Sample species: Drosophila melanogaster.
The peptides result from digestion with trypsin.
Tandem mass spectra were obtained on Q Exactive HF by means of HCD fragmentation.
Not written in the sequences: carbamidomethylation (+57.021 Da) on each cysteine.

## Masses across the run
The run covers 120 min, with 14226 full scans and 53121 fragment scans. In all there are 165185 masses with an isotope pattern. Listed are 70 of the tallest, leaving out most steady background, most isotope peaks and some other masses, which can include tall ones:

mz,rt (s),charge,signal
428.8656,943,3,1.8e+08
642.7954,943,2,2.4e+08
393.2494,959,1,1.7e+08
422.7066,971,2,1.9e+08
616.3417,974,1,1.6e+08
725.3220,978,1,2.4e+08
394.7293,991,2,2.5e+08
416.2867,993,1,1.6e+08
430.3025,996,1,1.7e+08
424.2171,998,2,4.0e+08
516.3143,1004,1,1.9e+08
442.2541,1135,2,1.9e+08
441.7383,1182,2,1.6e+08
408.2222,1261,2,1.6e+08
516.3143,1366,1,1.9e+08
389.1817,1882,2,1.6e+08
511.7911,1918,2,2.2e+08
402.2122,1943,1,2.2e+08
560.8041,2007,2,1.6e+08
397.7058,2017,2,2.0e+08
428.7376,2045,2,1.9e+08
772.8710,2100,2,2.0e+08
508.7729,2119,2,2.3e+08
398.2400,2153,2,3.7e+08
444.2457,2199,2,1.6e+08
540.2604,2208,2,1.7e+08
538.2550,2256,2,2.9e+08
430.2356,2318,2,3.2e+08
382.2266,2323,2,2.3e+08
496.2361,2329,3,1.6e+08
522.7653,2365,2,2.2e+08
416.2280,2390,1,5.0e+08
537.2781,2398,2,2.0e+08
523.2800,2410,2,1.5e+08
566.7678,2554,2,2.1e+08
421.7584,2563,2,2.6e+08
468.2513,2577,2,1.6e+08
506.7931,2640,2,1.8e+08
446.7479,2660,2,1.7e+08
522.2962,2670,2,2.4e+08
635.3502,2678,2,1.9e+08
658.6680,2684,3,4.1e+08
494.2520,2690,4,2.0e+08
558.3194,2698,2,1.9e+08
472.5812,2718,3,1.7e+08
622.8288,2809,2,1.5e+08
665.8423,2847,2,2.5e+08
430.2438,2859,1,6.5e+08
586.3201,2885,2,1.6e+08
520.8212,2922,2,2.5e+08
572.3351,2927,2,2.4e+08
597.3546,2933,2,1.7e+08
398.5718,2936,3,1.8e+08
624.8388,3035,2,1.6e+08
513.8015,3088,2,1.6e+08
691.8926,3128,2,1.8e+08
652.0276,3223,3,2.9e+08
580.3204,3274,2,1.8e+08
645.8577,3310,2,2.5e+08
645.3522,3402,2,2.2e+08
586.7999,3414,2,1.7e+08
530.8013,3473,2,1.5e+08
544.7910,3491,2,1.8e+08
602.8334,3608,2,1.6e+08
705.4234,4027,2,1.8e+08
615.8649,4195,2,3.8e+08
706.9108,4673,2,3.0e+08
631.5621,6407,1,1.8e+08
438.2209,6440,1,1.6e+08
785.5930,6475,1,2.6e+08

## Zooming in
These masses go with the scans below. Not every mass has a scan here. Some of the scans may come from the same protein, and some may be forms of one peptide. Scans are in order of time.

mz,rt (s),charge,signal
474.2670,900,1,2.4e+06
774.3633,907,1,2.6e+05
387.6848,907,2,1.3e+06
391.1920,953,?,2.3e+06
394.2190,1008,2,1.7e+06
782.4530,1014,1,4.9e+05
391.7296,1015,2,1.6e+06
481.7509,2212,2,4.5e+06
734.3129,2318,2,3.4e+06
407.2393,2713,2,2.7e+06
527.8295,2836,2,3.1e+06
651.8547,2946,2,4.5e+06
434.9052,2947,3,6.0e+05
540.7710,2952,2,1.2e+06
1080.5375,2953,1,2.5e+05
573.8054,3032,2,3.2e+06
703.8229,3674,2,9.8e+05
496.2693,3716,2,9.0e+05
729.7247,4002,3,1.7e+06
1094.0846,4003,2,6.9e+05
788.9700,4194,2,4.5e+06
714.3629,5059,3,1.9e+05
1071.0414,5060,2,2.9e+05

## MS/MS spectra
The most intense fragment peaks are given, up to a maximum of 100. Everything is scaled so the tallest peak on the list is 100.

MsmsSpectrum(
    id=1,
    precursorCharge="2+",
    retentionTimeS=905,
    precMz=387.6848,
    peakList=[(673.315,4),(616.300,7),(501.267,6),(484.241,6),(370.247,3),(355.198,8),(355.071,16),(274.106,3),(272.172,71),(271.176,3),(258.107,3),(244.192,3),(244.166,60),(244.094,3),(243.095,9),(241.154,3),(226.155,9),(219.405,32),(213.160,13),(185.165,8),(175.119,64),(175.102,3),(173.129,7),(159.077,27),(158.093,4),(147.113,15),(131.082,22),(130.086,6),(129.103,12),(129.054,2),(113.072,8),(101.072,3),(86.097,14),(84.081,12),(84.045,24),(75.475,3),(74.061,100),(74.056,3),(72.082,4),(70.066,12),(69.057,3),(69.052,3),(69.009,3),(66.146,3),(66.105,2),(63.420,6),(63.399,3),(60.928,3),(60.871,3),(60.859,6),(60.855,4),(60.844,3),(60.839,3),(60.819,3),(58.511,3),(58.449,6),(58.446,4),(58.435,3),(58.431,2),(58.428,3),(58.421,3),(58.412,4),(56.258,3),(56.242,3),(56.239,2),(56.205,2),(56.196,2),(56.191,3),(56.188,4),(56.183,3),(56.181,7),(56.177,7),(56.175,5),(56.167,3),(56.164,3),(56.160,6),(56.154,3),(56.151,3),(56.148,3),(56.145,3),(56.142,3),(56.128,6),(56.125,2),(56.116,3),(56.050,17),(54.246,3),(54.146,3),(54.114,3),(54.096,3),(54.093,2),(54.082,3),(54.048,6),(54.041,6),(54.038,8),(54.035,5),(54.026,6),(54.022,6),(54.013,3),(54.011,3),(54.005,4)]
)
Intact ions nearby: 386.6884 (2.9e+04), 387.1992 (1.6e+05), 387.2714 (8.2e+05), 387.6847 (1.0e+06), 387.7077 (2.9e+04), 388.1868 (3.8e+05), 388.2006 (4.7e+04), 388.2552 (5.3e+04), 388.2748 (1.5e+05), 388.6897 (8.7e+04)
Marked peaks: y_1 (147.113), y_2 (244.166), y_4 (501.267), y_5 (616.300), y_6 (673.315), b_2 (159.077), b_3 (274.106), y_1-H2O (129.103), y_1-NH3 (130.086), y_2-H2O (226.155), y_3-H2O (355.198), y_4-NH3 (484.241), a_1 (74.061), a_2 (131.082), P immonium (70.066), E-H2O immonium (84.045), K-NH3 immonium (84.081), Q immonium (101.072)
Assignment: TGDQEPK
Confidence: confident

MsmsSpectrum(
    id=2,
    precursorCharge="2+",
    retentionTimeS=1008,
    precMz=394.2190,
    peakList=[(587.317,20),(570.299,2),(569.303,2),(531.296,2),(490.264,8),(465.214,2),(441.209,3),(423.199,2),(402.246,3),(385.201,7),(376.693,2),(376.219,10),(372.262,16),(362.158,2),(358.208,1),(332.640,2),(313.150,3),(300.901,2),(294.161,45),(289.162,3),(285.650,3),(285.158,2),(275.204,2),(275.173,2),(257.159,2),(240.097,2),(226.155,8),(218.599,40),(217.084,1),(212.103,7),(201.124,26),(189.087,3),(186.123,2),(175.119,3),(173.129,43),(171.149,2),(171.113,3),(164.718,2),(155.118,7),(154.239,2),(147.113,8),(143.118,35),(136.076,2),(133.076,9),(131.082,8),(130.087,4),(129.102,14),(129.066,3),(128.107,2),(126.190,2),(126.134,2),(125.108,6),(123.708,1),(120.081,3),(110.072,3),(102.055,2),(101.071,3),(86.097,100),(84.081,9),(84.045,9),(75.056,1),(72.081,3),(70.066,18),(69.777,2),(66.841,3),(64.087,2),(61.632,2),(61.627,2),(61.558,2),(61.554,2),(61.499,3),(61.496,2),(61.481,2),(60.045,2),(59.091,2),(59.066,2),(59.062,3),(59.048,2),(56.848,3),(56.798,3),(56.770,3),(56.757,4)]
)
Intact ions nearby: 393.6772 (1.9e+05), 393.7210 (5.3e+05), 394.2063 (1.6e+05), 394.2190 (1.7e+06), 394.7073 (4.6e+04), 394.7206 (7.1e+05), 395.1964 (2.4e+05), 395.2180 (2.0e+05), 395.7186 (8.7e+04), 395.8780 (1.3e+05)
Marked peaks: y_1 (147.113), y_2 (275.173), y_3 (376.219), y_4 (490.264), y_5 (587.317), y_5^2 (294.161), b_2 (201.124), y_1-H2O (129.102), y_1-NH3 (130.087), y_2-H2O (257.159), y_3-H2O (358.208), y_5-H2O (569.303), y_5-H2O^2 (285.158), y_5-NH3^2 (285.650), a_2 (173.129), internal PN (212.103), internal PNT (313.150), internal PNTQ (441.209), S immonium (60.045), P immonium (70.066), Q-NH3 immonium (84.045), K-NH3 immonium (84.081), L/I immonium (86.097), Q immonium (101.071)
Assignment: LSPNTQK
Confidence: likely

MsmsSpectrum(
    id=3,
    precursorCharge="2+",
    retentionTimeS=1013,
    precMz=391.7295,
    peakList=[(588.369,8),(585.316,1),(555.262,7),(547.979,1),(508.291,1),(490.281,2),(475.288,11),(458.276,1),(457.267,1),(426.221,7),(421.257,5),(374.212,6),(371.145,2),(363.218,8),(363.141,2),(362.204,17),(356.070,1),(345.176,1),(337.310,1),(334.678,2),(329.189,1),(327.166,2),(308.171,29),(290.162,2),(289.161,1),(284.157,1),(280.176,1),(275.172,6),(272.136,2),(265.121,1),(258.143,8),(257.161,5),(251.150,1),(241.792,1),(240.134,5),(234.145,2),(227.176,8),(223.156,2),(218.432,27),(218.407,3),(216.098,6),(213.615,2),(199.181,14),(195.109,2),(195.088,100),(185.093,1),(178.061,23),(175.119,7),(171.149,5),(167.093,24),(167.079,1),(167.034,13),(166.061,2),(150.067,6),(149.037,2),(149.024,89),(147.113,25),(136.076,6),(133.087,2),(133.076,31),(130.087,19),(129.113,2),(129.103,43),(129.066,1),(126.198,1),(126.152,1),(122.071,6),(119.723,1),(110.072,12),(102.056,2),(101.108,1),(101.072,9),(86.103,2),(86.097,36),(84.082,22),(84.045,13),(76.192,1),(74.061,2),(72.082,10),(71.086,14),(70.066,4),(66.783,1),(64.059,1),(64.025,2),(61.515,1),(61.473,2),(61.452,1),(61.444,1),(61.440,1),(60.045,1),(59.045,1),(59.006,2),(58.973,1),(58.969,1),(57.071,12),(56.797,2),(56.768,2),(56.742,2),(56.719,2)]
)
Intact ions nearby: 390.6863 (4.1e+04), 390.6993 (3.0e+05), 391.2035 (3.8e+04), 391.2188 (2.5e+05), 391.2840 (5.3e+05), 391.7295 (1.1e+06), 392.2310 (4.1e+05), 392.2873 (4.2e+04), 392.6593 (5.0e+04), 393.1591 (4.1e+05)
Marked peaks: y_1 (147.113), y_2 (275.172), y_3 (362.204), y_4 (475.288), y_5 (588.369), y_6^2 (363.218), b_2 (195.088), b_3 (308.171), b_4 (421.257), b_5 (508.291), y_1-H2O (129.103), y_1-NH3 (130.087), y_2-H2O (257.161), y_2-NH3 (258.143), y_3-NH3 (345.176), b_3-H2O (290.162), b_5-H2O (490.281), a_2 (167.093), a_3 (280.176), S immonium (60.045), Q-NH3 immonium (84.045), K-NH3 immonium (84.082), L/I immonium (86.097), Q immonium (101.072), K immonium (101.108), H immonium (110.072)
Assignment: GHILSQK
Confidence: confident

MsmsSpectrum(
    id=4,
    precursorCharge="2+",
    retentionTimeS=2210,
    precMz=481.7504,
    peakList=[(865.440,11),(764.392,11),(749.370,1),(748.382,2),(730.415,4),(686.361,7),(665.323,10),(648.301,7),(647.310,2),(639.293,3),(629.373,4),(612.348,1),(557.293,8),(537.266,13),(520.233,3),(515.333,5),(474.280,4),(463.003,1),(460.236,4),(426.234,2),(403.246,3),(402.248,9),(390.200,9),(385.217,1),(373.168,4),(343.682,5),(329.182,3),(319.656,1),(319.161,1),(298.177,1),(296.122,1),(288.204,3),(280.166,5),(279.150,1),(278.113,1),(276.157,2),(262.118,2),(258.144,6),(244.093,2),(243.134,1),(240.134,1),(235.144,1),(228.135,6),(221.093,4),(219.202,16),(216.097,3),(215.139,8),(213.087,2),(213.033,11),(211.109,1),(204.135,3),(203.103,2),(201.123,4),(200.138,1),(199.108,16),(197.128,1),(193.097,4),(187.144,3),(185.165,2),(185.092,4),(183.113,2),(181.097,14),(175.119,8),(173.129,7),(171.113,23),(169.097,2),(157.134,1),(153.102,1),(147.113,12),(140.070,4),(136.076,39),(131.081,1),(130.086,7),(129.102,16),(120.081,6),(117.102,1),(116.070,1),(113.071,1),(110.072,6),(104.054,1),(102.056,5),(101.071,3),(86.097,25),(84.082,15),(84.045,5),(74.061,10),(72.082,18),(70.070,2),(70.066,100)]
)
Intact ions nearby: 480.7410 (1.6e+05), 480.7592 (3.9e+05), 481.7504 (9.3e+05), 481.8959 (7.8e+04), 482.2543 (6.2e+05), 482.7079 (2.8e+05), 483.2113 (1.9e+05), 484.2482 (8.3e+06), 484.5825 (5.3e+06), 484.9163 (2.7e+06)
Marked peaks: y_1 (147.113), y_2 (276.157), y_3 (390.200), y_4 (537.266), y_5 (665.323), y_6 (764.392), y_7 (865.440), b_2 (199.108), b_3 (298.177), b_4 (426.234), y_1-H2O (129.102), y_1-NH3 (130.086), y_2-H2O (258.144), y_3-NH3 (373.168), y_5-H2O (647.310), y_5-NH3 (648.301), b_2-H2O (181.097), b_3-H2O (280.166), a_2 (171.113), internal TV-CO (173.129), internal TV-H2O (183.113), internal VQ-CO (200.138), internal TV (201.123), internal NE-CO (216.097), internal VQ (228.135), internal NE (244.093), internal FN (262.118), internal TVQ (329.182), P immonium (70.066), V immonium (72.082), T immonium (74.061), E-H2O immonium (84.045), K-NH3 immonium (84.082), Q immonium (101.071), E immonium (102.056), F immonium (120.081)
Assignment: PTVQFNEK
Confidence: confident

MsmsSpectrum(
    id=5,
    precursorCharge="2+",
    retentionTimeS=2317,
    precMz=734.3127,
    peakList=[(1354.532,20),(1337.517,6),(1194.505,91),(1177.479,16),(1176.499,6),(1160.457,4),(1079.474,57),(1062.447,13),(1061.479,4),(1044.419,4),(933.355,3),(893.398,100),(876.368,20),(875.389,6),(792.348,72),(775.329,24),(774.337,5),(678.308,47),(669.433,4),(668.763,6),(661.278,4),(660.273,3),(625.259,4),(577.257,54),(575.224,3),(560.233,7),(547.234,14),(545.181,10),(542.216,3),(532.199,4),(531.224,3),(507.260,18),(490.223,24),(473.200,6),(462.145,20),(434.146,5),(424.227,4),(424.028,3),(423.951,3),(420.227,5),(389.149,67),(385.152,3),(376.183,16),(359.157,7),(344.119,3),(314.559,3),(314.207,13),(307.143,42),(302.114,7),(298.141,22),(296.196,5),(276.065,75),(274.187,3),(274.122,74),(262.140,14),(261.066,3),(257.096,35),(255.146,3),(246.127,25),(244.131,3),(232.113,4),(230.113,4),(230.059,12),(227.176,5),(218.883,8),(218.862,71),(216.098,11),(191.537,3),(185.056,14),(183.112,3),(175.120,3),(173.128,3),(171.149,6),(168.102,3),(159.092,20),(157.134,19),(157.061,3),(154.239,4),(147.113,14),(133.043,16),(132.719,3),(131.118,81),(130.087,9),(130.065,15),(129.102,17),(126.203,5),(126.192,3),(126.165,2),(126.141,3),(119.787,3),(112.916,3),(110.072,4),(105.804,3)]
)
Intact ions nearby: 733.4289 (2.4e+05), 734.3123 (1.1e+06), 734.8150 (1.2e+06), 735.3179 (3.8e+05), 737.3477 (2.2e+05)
Marked peaks: y_1 (147.113), y_2 (262.140), y_3 (376.183), y_4 (490.223), y_5 (577.257), y_6 (678.308), y_7 (792.348), y_8 (893.398), y_9 (1079.474), y_10 (1194.505), y_11 (1354.532), b_2 (274.122), b_3 (389.149), b_4 (575.224), y_1-H2O (129.102), y_1-NH3 (130.087), y_2-H2O (244.131), y_3-NH3 (359.157), y_4-NH3 (473.200), y_5-NH3 (560.233), y_6-NH3 (661.278), y_7-H2O (774.337), y_7-NH3 (775.329), y_8-H2O (875.389), y_8-NH3 (876.368), y_9-NH3 (1062.447), y_10-H2O (1176.499), y_10-NH3 (1177.479), y_11-NH3 (1337.517), y_11-H2O^2 (668.763), a_2 (246.127), a_4 (547.234), internal TN (216.098), internal CD (276.065), internal DW (302.114), internal NND (344.119), internal CDW (462.145), C(cam) immonium (133.043), W immonium (159.092)
Assignment: ICDWTNTSNNDK
Confidence: confident

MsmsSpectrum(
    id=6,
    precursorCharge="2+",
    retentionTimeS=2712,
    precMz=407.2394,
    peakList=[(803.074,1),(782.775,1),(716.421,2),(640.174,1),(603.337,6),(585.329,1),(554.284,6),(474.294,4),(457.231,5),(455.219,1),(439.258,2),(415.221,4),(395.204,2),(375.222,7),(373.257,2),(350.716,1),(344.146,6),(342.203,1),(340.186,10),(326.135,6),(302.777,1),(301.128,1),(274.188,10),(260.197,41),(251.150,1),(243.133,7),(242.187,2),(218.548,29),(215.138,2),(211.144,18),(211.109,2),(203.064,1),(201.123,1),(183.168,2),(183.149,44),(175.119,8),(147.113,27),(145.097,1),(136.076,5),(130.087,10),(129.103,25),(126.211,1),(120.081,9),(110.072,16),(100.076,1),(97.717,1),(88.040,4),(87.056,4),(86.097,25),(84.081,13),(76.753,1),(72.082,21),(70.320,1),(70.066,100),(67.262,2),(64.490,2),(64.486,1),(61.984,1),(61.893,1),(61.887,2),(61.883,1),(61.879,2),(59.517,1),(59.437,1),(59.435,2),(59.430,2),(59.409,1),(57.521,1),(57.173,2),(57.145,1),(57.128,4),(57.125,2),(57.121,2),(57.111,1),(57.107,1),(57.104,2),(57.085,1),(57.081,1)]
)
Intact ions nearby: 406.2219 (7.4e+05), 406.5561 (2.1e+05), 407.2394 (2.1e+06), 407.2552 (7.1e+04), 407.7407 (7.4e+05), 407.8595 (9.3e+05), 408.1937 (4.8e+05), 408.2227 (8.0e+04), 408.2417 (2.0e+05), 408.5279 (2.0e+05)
Marked peaks: y_1 (147.113), y_2 (260.197), y_3 (375.222), y_4 (474.294), y_5 (603.337), y_6 (716.421), b_2 (211.144), b_3 (340.186), b_4 (439.258), b_5 (554.284), y_1-H2O (129.103), y_1-NH3 (130.087), y_2-H2O (242.187), y_5-H2O (585.329), a_2 (183.149), internal LE-CO (215.138), internal LE (243.133), internal EVD-H2O (326.135), internal LEV (342.203), internal EVD (344.146), internal LEVD (457.231), P immonium (70.066), V immonium (72.082), K-NH3 immonium (84.081), L/I immonium (86.097), D immonium (88.040)
Assignment: PLEVDLK
Confidence: confident

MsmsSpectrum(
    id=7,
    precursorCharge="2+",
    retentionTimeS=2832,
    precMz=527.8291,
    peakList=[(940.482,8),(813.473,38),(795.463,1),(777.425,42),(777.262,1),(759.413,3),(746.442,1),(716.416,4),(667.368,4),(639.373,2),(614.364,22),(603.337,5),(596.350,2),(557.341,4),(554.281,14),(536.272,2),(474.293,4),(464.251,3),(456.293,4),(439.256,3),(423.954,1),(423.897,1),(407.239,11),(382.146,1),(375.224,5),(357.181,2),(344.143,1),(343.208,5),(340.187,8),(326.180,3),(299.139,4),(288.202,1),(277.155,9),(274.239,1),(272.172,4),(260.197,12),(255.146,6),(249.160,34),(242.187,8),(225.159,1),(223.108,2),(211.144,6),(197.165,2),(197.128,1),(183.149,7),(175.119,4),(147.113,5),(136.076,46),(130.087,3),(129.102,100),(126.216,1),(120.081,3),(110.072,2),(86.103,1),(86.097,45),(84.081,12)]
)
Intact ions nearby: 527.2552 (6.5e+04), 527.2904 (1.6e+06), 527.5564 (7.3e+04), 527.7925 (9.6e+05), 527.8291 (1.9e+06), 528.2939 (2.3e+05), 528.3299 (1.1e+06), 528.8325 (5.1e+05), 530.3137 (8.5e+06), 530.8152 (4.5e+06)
Against scan 6, the neutral mass is about 241.18 Da heavier. Shared peaks include that scan's y_1, y_2, y_3, y_4, y_5 and y_6. Shifted by that mass: that scan's b_5 to 795.463 (b_7 here).
Marked peaks: y_1 (147.113), y_2 (260.197), y_3 (375.224), y_4 (474.293), y_5 (603.337), y_6 (716.416), y_7 (813.473), y_7^2 (407.239), b_2 (242.187), b_7 (795.463), y_1-H2O (129.102), y_1-NH3 (130.087), b_2-NH3 (225.159), internal PLE (340.187), internal EVD (344.143), internal PLEV (439.256), internal PLEVD (554.281), internal PLEVDL (667.368), K-NH3 immonium (84.081), L/I immonium (86.097)
Assignment: LKPLEVDLK
Confidence: confident

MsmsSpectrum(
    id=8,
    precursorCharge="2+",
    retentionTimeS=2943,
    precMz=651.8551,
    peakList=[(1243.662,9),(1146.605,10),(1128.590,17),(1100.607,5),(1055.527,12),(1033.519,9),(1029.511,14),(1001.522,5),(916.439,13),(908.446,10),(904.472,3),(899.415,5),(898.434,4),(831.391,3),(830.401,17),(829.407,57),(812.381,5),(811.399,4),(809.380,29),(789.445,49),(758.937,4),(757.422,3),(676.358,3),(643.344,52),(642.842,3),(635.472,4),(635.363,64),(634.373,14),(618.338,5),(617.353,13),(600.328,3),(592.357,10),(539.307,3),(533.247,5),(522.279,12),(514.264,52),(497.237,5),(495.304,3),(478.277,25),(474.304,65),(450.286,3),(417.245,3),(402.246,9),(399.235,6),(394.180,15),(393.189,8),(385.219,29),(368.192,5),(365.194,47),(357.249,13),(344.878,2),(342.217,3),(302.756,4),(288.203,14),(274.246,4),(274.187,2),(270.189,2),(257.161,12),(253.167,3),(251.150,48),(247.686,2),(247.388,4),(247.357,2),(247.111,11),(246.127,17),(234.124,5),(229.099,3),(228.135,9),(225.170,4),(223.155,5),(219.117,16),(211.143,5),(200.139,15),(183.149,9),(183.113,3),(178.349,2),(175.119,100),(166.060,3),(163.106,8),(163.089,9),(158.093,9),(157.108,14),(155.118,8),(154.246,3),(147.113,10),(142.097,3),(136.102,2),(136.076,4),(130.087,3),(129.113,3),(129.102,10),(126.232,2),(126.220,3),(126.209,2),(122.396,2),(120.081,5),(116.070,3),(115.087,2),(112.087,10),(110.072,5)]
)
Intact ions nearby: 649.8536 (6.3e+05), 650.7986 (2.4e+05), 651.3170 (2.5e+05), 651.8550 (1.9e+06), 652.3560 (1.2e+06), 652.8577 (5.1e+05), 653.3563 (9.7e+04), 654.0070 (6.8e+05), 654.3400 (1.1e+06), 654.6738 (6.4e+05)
Marked peaks: y_1 (175.119), y_2 (274.187), y_4 (474.304), y_6 (676.358), y_7 (789.445), y_8 (904.472), y_9 (1033.519), y_10 (1146.605), b_2 (270.189), b_3 (399.235), b_4 (514.264), b_7 (829.407), b_8 (916.439), b_9 (1029.511), b_10 (1128.590), y_1-H2O (157.108), y_1-NH3 (158.093), y_2-NH3 (257.161), b_2-NH3 (253.167), b_4-NH3 (497.237), b_7-H2O (811.399), b_7-NH3 (812.381), b_8-H2O (898.434), b_8-NH3 (899.415), a_1 (129.113), a_9 (1001.522), prec-H2O^2 (642.842), prec-NH3^2 (643.344), R-NH3 immonium (112.087)
Assignment: RLEDLSDSIVR
Confidence: confident

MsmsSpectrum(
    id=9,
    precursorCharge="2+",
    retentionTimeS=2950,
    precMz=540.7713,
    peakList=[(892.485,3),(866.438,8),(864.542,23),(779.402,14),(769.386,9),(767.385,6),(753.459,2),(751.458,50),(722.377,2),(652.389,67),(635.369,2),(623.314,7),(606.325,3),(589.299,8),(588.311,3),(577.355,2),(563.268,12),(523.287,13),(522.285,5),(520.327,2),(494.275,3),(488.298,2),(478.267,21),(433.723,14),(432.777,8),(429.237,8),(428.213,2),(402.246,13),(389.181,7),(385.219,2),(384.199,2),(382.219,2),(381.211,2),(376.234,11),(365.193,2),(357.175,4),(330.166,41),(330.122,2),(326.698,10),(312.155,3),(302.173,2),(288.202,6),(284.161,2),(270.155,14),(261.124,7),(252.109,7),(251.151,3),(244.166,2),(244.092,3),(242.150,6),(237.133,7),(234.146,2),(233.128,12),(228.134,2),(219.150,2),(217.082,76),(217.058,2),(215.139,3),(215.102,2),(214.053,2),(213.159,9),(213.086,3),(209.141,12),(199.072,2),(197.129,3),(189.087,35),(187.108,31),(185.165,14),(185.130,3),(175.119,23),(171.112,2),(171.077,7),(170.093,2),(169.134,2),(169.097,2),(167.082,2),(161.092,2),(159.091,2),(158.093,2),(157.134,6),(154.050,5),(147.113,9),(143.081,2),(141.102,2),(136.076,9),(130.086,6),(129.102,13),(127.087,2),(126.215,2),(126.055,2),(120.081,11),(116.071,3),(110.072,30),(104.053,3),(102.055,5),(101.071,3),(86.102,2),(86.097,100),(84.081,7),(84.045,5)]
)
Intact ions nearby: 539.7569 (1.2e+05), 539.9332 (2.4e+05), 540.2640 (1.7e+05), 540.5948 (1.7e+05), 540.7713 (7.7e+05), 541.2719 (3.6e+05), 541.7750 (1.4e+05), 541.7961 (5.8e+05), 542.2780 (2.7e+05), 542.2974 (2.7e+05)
Marked peaks: y_1 (147.113), y_2 (234.146), y_3 (381.211), y_4 (478.267), y_5 (606.325), y_6 (769.386), y_7 (866.438), y_7^2 (433.723), b_2 (215.102), b_3 (312.155), y_1-H2O (129.102), y_1-NH3 (130.086), y_5-H2O (588.311), y_5-NH3 (589.299), a_2 (187.108), a_3 (284.161), Q-NH3 immonium (84.045), K-NH3 immonium (84.081), Q immonium (101.071), F immonium (120.081), Y immonium (136.076)
Assignment: DVPYQPFSK
Confidence: confident

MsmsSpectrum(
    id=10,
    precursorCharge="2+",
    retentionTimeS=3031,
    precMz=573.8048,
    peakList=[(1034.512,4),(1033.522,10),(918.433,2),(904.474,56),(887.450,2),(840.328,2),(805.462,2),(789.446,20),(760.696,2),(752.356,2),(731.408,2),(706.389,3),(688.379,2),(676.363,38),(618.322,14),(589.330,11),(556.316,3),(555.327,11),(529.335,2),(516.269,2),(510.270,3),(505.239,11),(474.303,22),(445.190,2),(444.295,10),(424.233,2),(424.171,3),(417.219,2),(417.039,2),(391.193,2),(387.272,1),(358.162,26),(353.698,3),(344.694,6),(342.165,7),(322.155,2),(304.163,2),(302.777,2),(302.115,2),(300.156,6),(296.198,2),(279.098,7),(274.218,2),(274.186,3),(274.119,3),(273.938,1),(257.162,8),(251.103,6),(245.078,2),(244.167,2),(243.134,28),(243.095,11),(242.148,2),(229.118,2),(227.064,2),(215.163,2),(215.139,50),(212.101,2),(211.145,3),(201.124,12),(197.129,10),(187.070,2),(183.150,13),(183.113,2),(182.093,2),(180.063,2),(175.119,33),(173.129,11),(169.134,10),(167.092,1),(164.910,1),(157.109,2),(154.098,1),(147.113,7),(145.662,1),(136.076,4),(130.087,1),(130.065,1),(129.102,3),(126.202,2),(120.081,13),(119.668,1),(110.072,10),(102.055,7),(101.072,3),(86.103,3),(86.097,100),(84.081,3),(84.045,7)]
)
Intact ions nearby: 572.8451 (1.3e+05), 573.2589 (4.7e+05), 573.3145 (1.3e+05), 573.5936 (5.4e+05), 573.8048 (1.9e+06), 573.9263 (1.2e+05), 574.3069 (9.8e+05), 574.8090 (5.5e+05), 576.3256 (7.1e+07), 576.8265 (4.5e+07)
Against scan 8, this peptide measures about 156.10 Da lighter. Shared peaks include that scan's y_1, y_2, y_4, y_6, y_7, y_8 and y_9. Shifted by that mass: that scan's b_3 to 243.134 (b_2 here), b_4 to 358.162 (b_3 here).
Marked peaks: y_1 (175.119), y_2 (274.186), y_3 (387.272), y_4 (474.303), y_5 (589.330), y_6 (676.363), y_7 (789.446), y_8 (904.474), y_9 (1033.522), b_2 (243.134), b_3 (358.162), y_1-H2O (157.109), y_2-NH3 (257.162), y_8-NH3 (887.450), a_2 (215.139), internal LS-CO (173.129), internal LS-H2O (183.113), internal LS (201.124), internal ED-H2O (227.064), internal DL (229.118), internal ED (245.078), internal EDLS (445.190), E-H2O immonium (84.045), L/I immonium (86.097), E immonium (102.055)
Assignment: LEDLSDSIVR
Confidence: confident
Probably co-isolated: DWTHEGNM[+15.9949]IINTDR, charge 3, m/z 573.26; its peaks: b_2 (302.115), y_3 (391.193), y_4 (505.239), y_5 (618.322), y_6 (731.408), b_7 (840.328)

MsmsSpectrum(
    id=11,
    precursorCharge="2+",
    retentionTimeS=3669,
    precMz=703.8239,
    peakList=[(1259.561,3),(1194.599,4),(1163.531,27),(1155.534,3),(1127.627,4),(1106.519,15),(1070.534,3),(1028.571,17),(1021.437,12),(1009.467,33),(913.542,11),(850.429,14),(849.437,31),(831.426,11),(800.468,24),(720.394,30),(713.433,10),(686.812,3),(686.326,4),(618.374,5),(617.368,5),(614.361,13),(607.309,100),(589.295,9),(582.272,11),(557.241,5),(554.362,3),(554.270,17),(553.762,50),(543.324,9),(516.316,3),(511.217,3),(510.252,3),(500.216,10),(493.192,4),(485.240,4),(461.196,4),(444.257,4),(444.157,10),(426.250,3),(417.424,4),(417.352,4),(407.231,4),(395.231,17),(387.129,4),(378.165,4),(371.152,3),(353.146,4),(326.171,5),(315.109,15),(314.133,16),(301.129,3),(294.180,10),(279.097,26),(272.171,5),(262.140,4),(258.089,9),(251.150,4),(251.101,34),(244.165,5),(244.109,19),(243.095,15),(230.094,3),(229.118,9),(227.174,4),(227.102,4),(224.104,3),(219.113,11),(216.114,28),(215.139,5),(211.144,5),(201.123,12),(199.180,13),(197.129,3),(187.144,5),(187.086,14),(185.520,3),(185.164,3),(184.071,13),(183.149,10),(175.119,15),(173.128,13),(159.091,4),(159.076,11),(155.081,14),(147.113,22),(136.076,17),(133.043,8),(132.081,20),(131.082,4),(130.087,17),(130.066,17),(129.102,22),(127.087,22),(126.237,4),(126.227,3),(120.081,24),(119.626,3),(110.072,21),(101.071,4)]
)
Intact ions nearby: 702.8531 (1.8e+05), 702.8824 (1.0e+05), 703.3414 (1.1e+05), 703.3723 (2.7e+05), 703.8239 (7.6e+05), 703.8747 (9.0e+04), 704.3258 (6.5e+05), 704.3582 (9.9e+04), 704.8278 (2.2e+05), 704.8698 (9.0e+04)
Marked peaks: y_1 (147.113), y_2 (294.180), y_3 (395.231), y_4 (510.252), y_5 (607.309), y_6 (720.394), y_7 (849.437), y_8 (1009.467), y_9 (1106.519), y_9^2 (553.762), y_10 (1163.531), y_10^2 (582.272), b_2 (244.109), b_3 (301.129), y_1-H2O (129.102), y_1-NH3 (130.087), y_5-H2O (589.295), y_7-H2O (831.426), a_2 (216.114), internal PDT (314.133), internal LPD (326.171), internal GPCE (444.157), internal PCEL (500.216), F immonium (120.081), C(cam) immonium (133.043), W immonium (159.091)
Assignment: GWGPCELPDTFK
Confidence: confident
Probably co-isolated: DYVDISVAVATPR, charge 2, m/z 703.37; its peaks: y_1 (175.119), y_2 (272.171), b_2 (279.097), b_3 (378.165), y_4 (444.257), b_4 (493.192), y_5 (543.324), y_6 (614.361), y_7 (713.433), y_8 (800.468), y_9 (913.542), y_10 (1028.571)

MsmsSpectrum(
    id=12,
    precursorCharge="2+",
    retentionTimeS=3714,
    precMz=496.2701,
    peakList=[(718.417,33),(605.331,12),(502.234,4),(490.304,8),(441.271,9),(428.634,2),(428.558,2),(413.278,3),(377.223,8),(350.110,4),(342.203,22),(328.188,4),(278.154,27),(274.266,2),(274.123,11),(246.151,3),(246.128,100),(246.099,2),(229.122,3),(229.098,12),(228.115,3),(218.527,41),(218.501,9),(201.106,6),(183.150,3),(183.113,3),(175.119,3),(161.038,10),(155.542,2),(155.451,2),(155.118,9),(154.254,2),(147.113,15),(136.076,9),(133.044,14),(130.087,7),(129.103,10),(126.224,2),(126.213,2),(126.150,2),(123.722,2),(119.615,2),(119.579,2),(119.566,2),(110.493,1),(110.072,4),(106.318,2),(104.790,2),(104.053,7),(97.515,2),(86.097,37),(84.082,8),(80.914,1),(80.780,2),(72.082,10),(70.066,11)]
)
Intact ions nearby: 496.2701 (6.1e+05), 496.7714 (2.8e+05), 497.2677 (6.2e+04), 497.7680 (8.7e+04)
Marked peaks: y_1 (147.113), y_2 (278.154), y_3 (377.223), y_4 (490.304), y_5 (605.331), y_6 (718.417), b_2 (274.123), b_4 (502.234), y_1-H2O (129.103), y_1-NH3 (130.087), a_1 (133.044), a_2 (246.128), internal DLV (328.188), internal IID (342.203), internal IDLV (441.271), V immonium (72.082), K-NH3 immonium (84.082), L/I immonium (86.097), M immonium (104.053)
Assignment: CIIDLVMK
Confidence: confident

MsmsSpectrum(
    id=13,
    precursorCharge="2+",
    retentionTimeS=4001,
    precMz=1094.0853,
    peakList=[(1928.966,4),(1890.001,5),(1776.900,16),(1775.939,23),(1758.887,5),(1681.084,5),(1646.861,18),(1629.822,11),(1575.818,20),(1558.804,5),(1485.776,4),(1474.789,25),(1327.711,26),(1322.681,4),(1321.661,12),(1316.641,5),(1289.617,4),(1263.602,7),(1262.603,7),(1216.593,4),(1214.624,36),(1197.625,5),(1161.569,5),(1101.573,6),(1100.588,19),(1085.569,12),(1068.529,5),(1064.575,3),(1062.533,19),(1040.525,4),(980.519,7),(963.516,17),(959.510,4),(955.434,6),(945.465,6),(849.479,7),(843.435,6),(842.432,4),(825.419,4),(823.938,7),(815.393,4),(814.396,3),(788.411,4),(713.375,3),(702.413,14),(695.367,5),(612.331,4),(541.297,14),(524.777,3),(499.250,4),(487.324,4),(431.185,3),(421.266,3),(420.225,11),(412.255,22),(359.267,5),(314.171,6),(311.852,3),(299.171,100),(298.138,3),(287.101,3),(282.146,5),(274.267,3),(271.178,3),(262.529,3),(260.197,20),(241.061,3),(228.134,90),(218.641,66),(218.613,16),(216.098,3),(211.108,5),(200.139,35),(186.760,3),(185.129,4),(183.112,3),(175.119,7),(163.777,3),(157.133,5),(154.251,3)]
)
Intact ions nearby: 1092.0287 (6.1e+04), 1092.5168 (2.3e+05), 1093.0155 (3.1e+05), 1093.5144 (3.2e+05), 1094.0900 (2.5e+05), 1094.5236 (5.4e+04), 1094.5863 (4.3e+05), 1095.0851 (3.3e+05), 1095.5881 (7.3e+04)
Marked peaks: y_2 (260.197), y_3 (359.267), y_4 (487.324), y_6 (702.413), y_7 (849.479), y_8 (963.516), y_9 (1100.588), y_10 (1214.624), y_11 (1327.711), y_12 (1474.789), y_13 (1575.818), y_13^2 (788.411), y_14 (1646.861), y_14^2 (823.938), y_15 (1775.939), y_17^2 (980.519), b_2 (228.134), b_3 (299.171), b_4 (412.255), b_5 (541.297), b_6 (612.331), b_7 (713.375), b_13 (1485.776), y_13-NH3 (1558.804), y_14-NH3 (1629.822), y_15-NH3 (1758.887), b_2-NH3 (211.108), b_3-NH3 (282.146), b_7-H2O (695.367), b_8-H2O (842.432), b_8-NH3 (843.435), b_12-NH3 (1321.661), a_2 (200.139), a_3 (271.178), prec-NH3^2 (1085.569), internal LA-CO (157.133), internal LA (185.129), internal SQ (216.098), internal AIE (314.171)
Assignment: NLAIEATFINHNFSQQVLK
Confidence: confident

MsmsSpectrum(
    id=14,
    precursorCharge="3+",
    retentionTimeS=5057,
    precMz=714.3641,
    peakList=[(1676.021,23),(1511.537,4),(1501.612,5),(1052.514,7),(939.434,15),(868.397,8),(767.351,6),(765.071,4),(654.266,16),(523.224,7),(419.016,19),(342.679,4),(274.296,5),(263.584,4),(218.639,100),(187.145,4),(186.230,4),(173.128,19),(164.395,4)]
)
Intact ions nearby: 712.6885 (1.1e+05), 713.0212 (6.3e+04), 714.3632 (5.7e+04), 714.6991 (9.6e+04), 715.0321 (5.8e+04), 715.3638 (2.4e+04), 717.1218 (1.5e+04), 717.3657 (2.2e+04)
Marked peaks: y_4 (523.224), y_5 (654.266), y_6 (767.351), y_7 (868.397), y_8 (939.434), y_9 (1052.514), a_2 (173.128)
Assignment: TVGNVFATDAILATIMCSTR
Confidence: probable

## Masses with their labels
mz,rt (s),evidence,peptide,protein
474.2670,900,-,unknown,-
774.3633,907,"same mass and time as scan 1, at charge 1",TGDQEPK,eIF3d1
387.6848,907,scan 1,TGDQEPK,eIF3d1
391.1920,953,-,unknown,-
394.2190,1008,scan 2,LSPNTQK (uncertain),"bai, if the peptide is right"
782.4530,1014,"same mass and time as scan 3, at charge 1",GHILSQK,bai
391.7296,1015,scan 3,GHILSQK,bai
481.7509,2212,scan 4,PTVQFNEK,eIF3d1
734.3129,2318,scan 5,ICDWTNTSNNDK,eIF3d1
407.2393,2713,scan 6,PLEVDLK,bai
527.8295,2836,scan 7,LKPLEVDLK,bai
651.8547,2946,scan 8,RLEDLSDSIVR,bai
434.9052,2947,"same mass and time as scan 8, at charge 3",RLEDLSDSIVR,bai
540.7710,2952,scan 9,DVPYQPFSK,eIF3d1
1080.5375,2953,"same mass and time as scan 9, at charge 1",DVPYQPFSK,eIF3d1
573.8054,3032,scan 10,LEDLSDSIVR,bai
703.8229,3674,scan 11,GWGPCELPDTFK,eIF3d1
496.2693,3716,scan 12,CIIDLVMK,eIF3d1
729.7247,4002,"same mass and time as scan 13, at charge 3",NLAIEATFINHNFSQQVLK,eIF3d1
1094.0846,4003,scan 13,NLAIEATFINHNFSQQVLK,eIF3d1
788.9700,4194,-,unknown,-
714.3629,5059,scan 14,TVGNVFATDAILATIMCSTR,eIF3d1
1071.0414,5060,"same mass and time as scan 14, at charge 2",TVGNVFATDAILATIMCSTR,eIF3d1

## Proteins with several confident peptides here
- Scans 1, 4, 5, 9, 11, 12, 13 and 14: 8 peptides of Eukaryotic translation initiation factor 3 subunit D-1 (eIF3d1, Q9VCK0). These scans cover residues 17-45, 52-63, 247-266, 317-342 and 500-507 of its 560 residues.
- Scans 3, 6, 7, 8 and 10: 5 peptides of Transmembrane emp24 domain-containing protein bai (bai, Q8SXY6). These scans cover residues 66-72 and 131-150 of its 206 residues. Scan 2 may belong here too.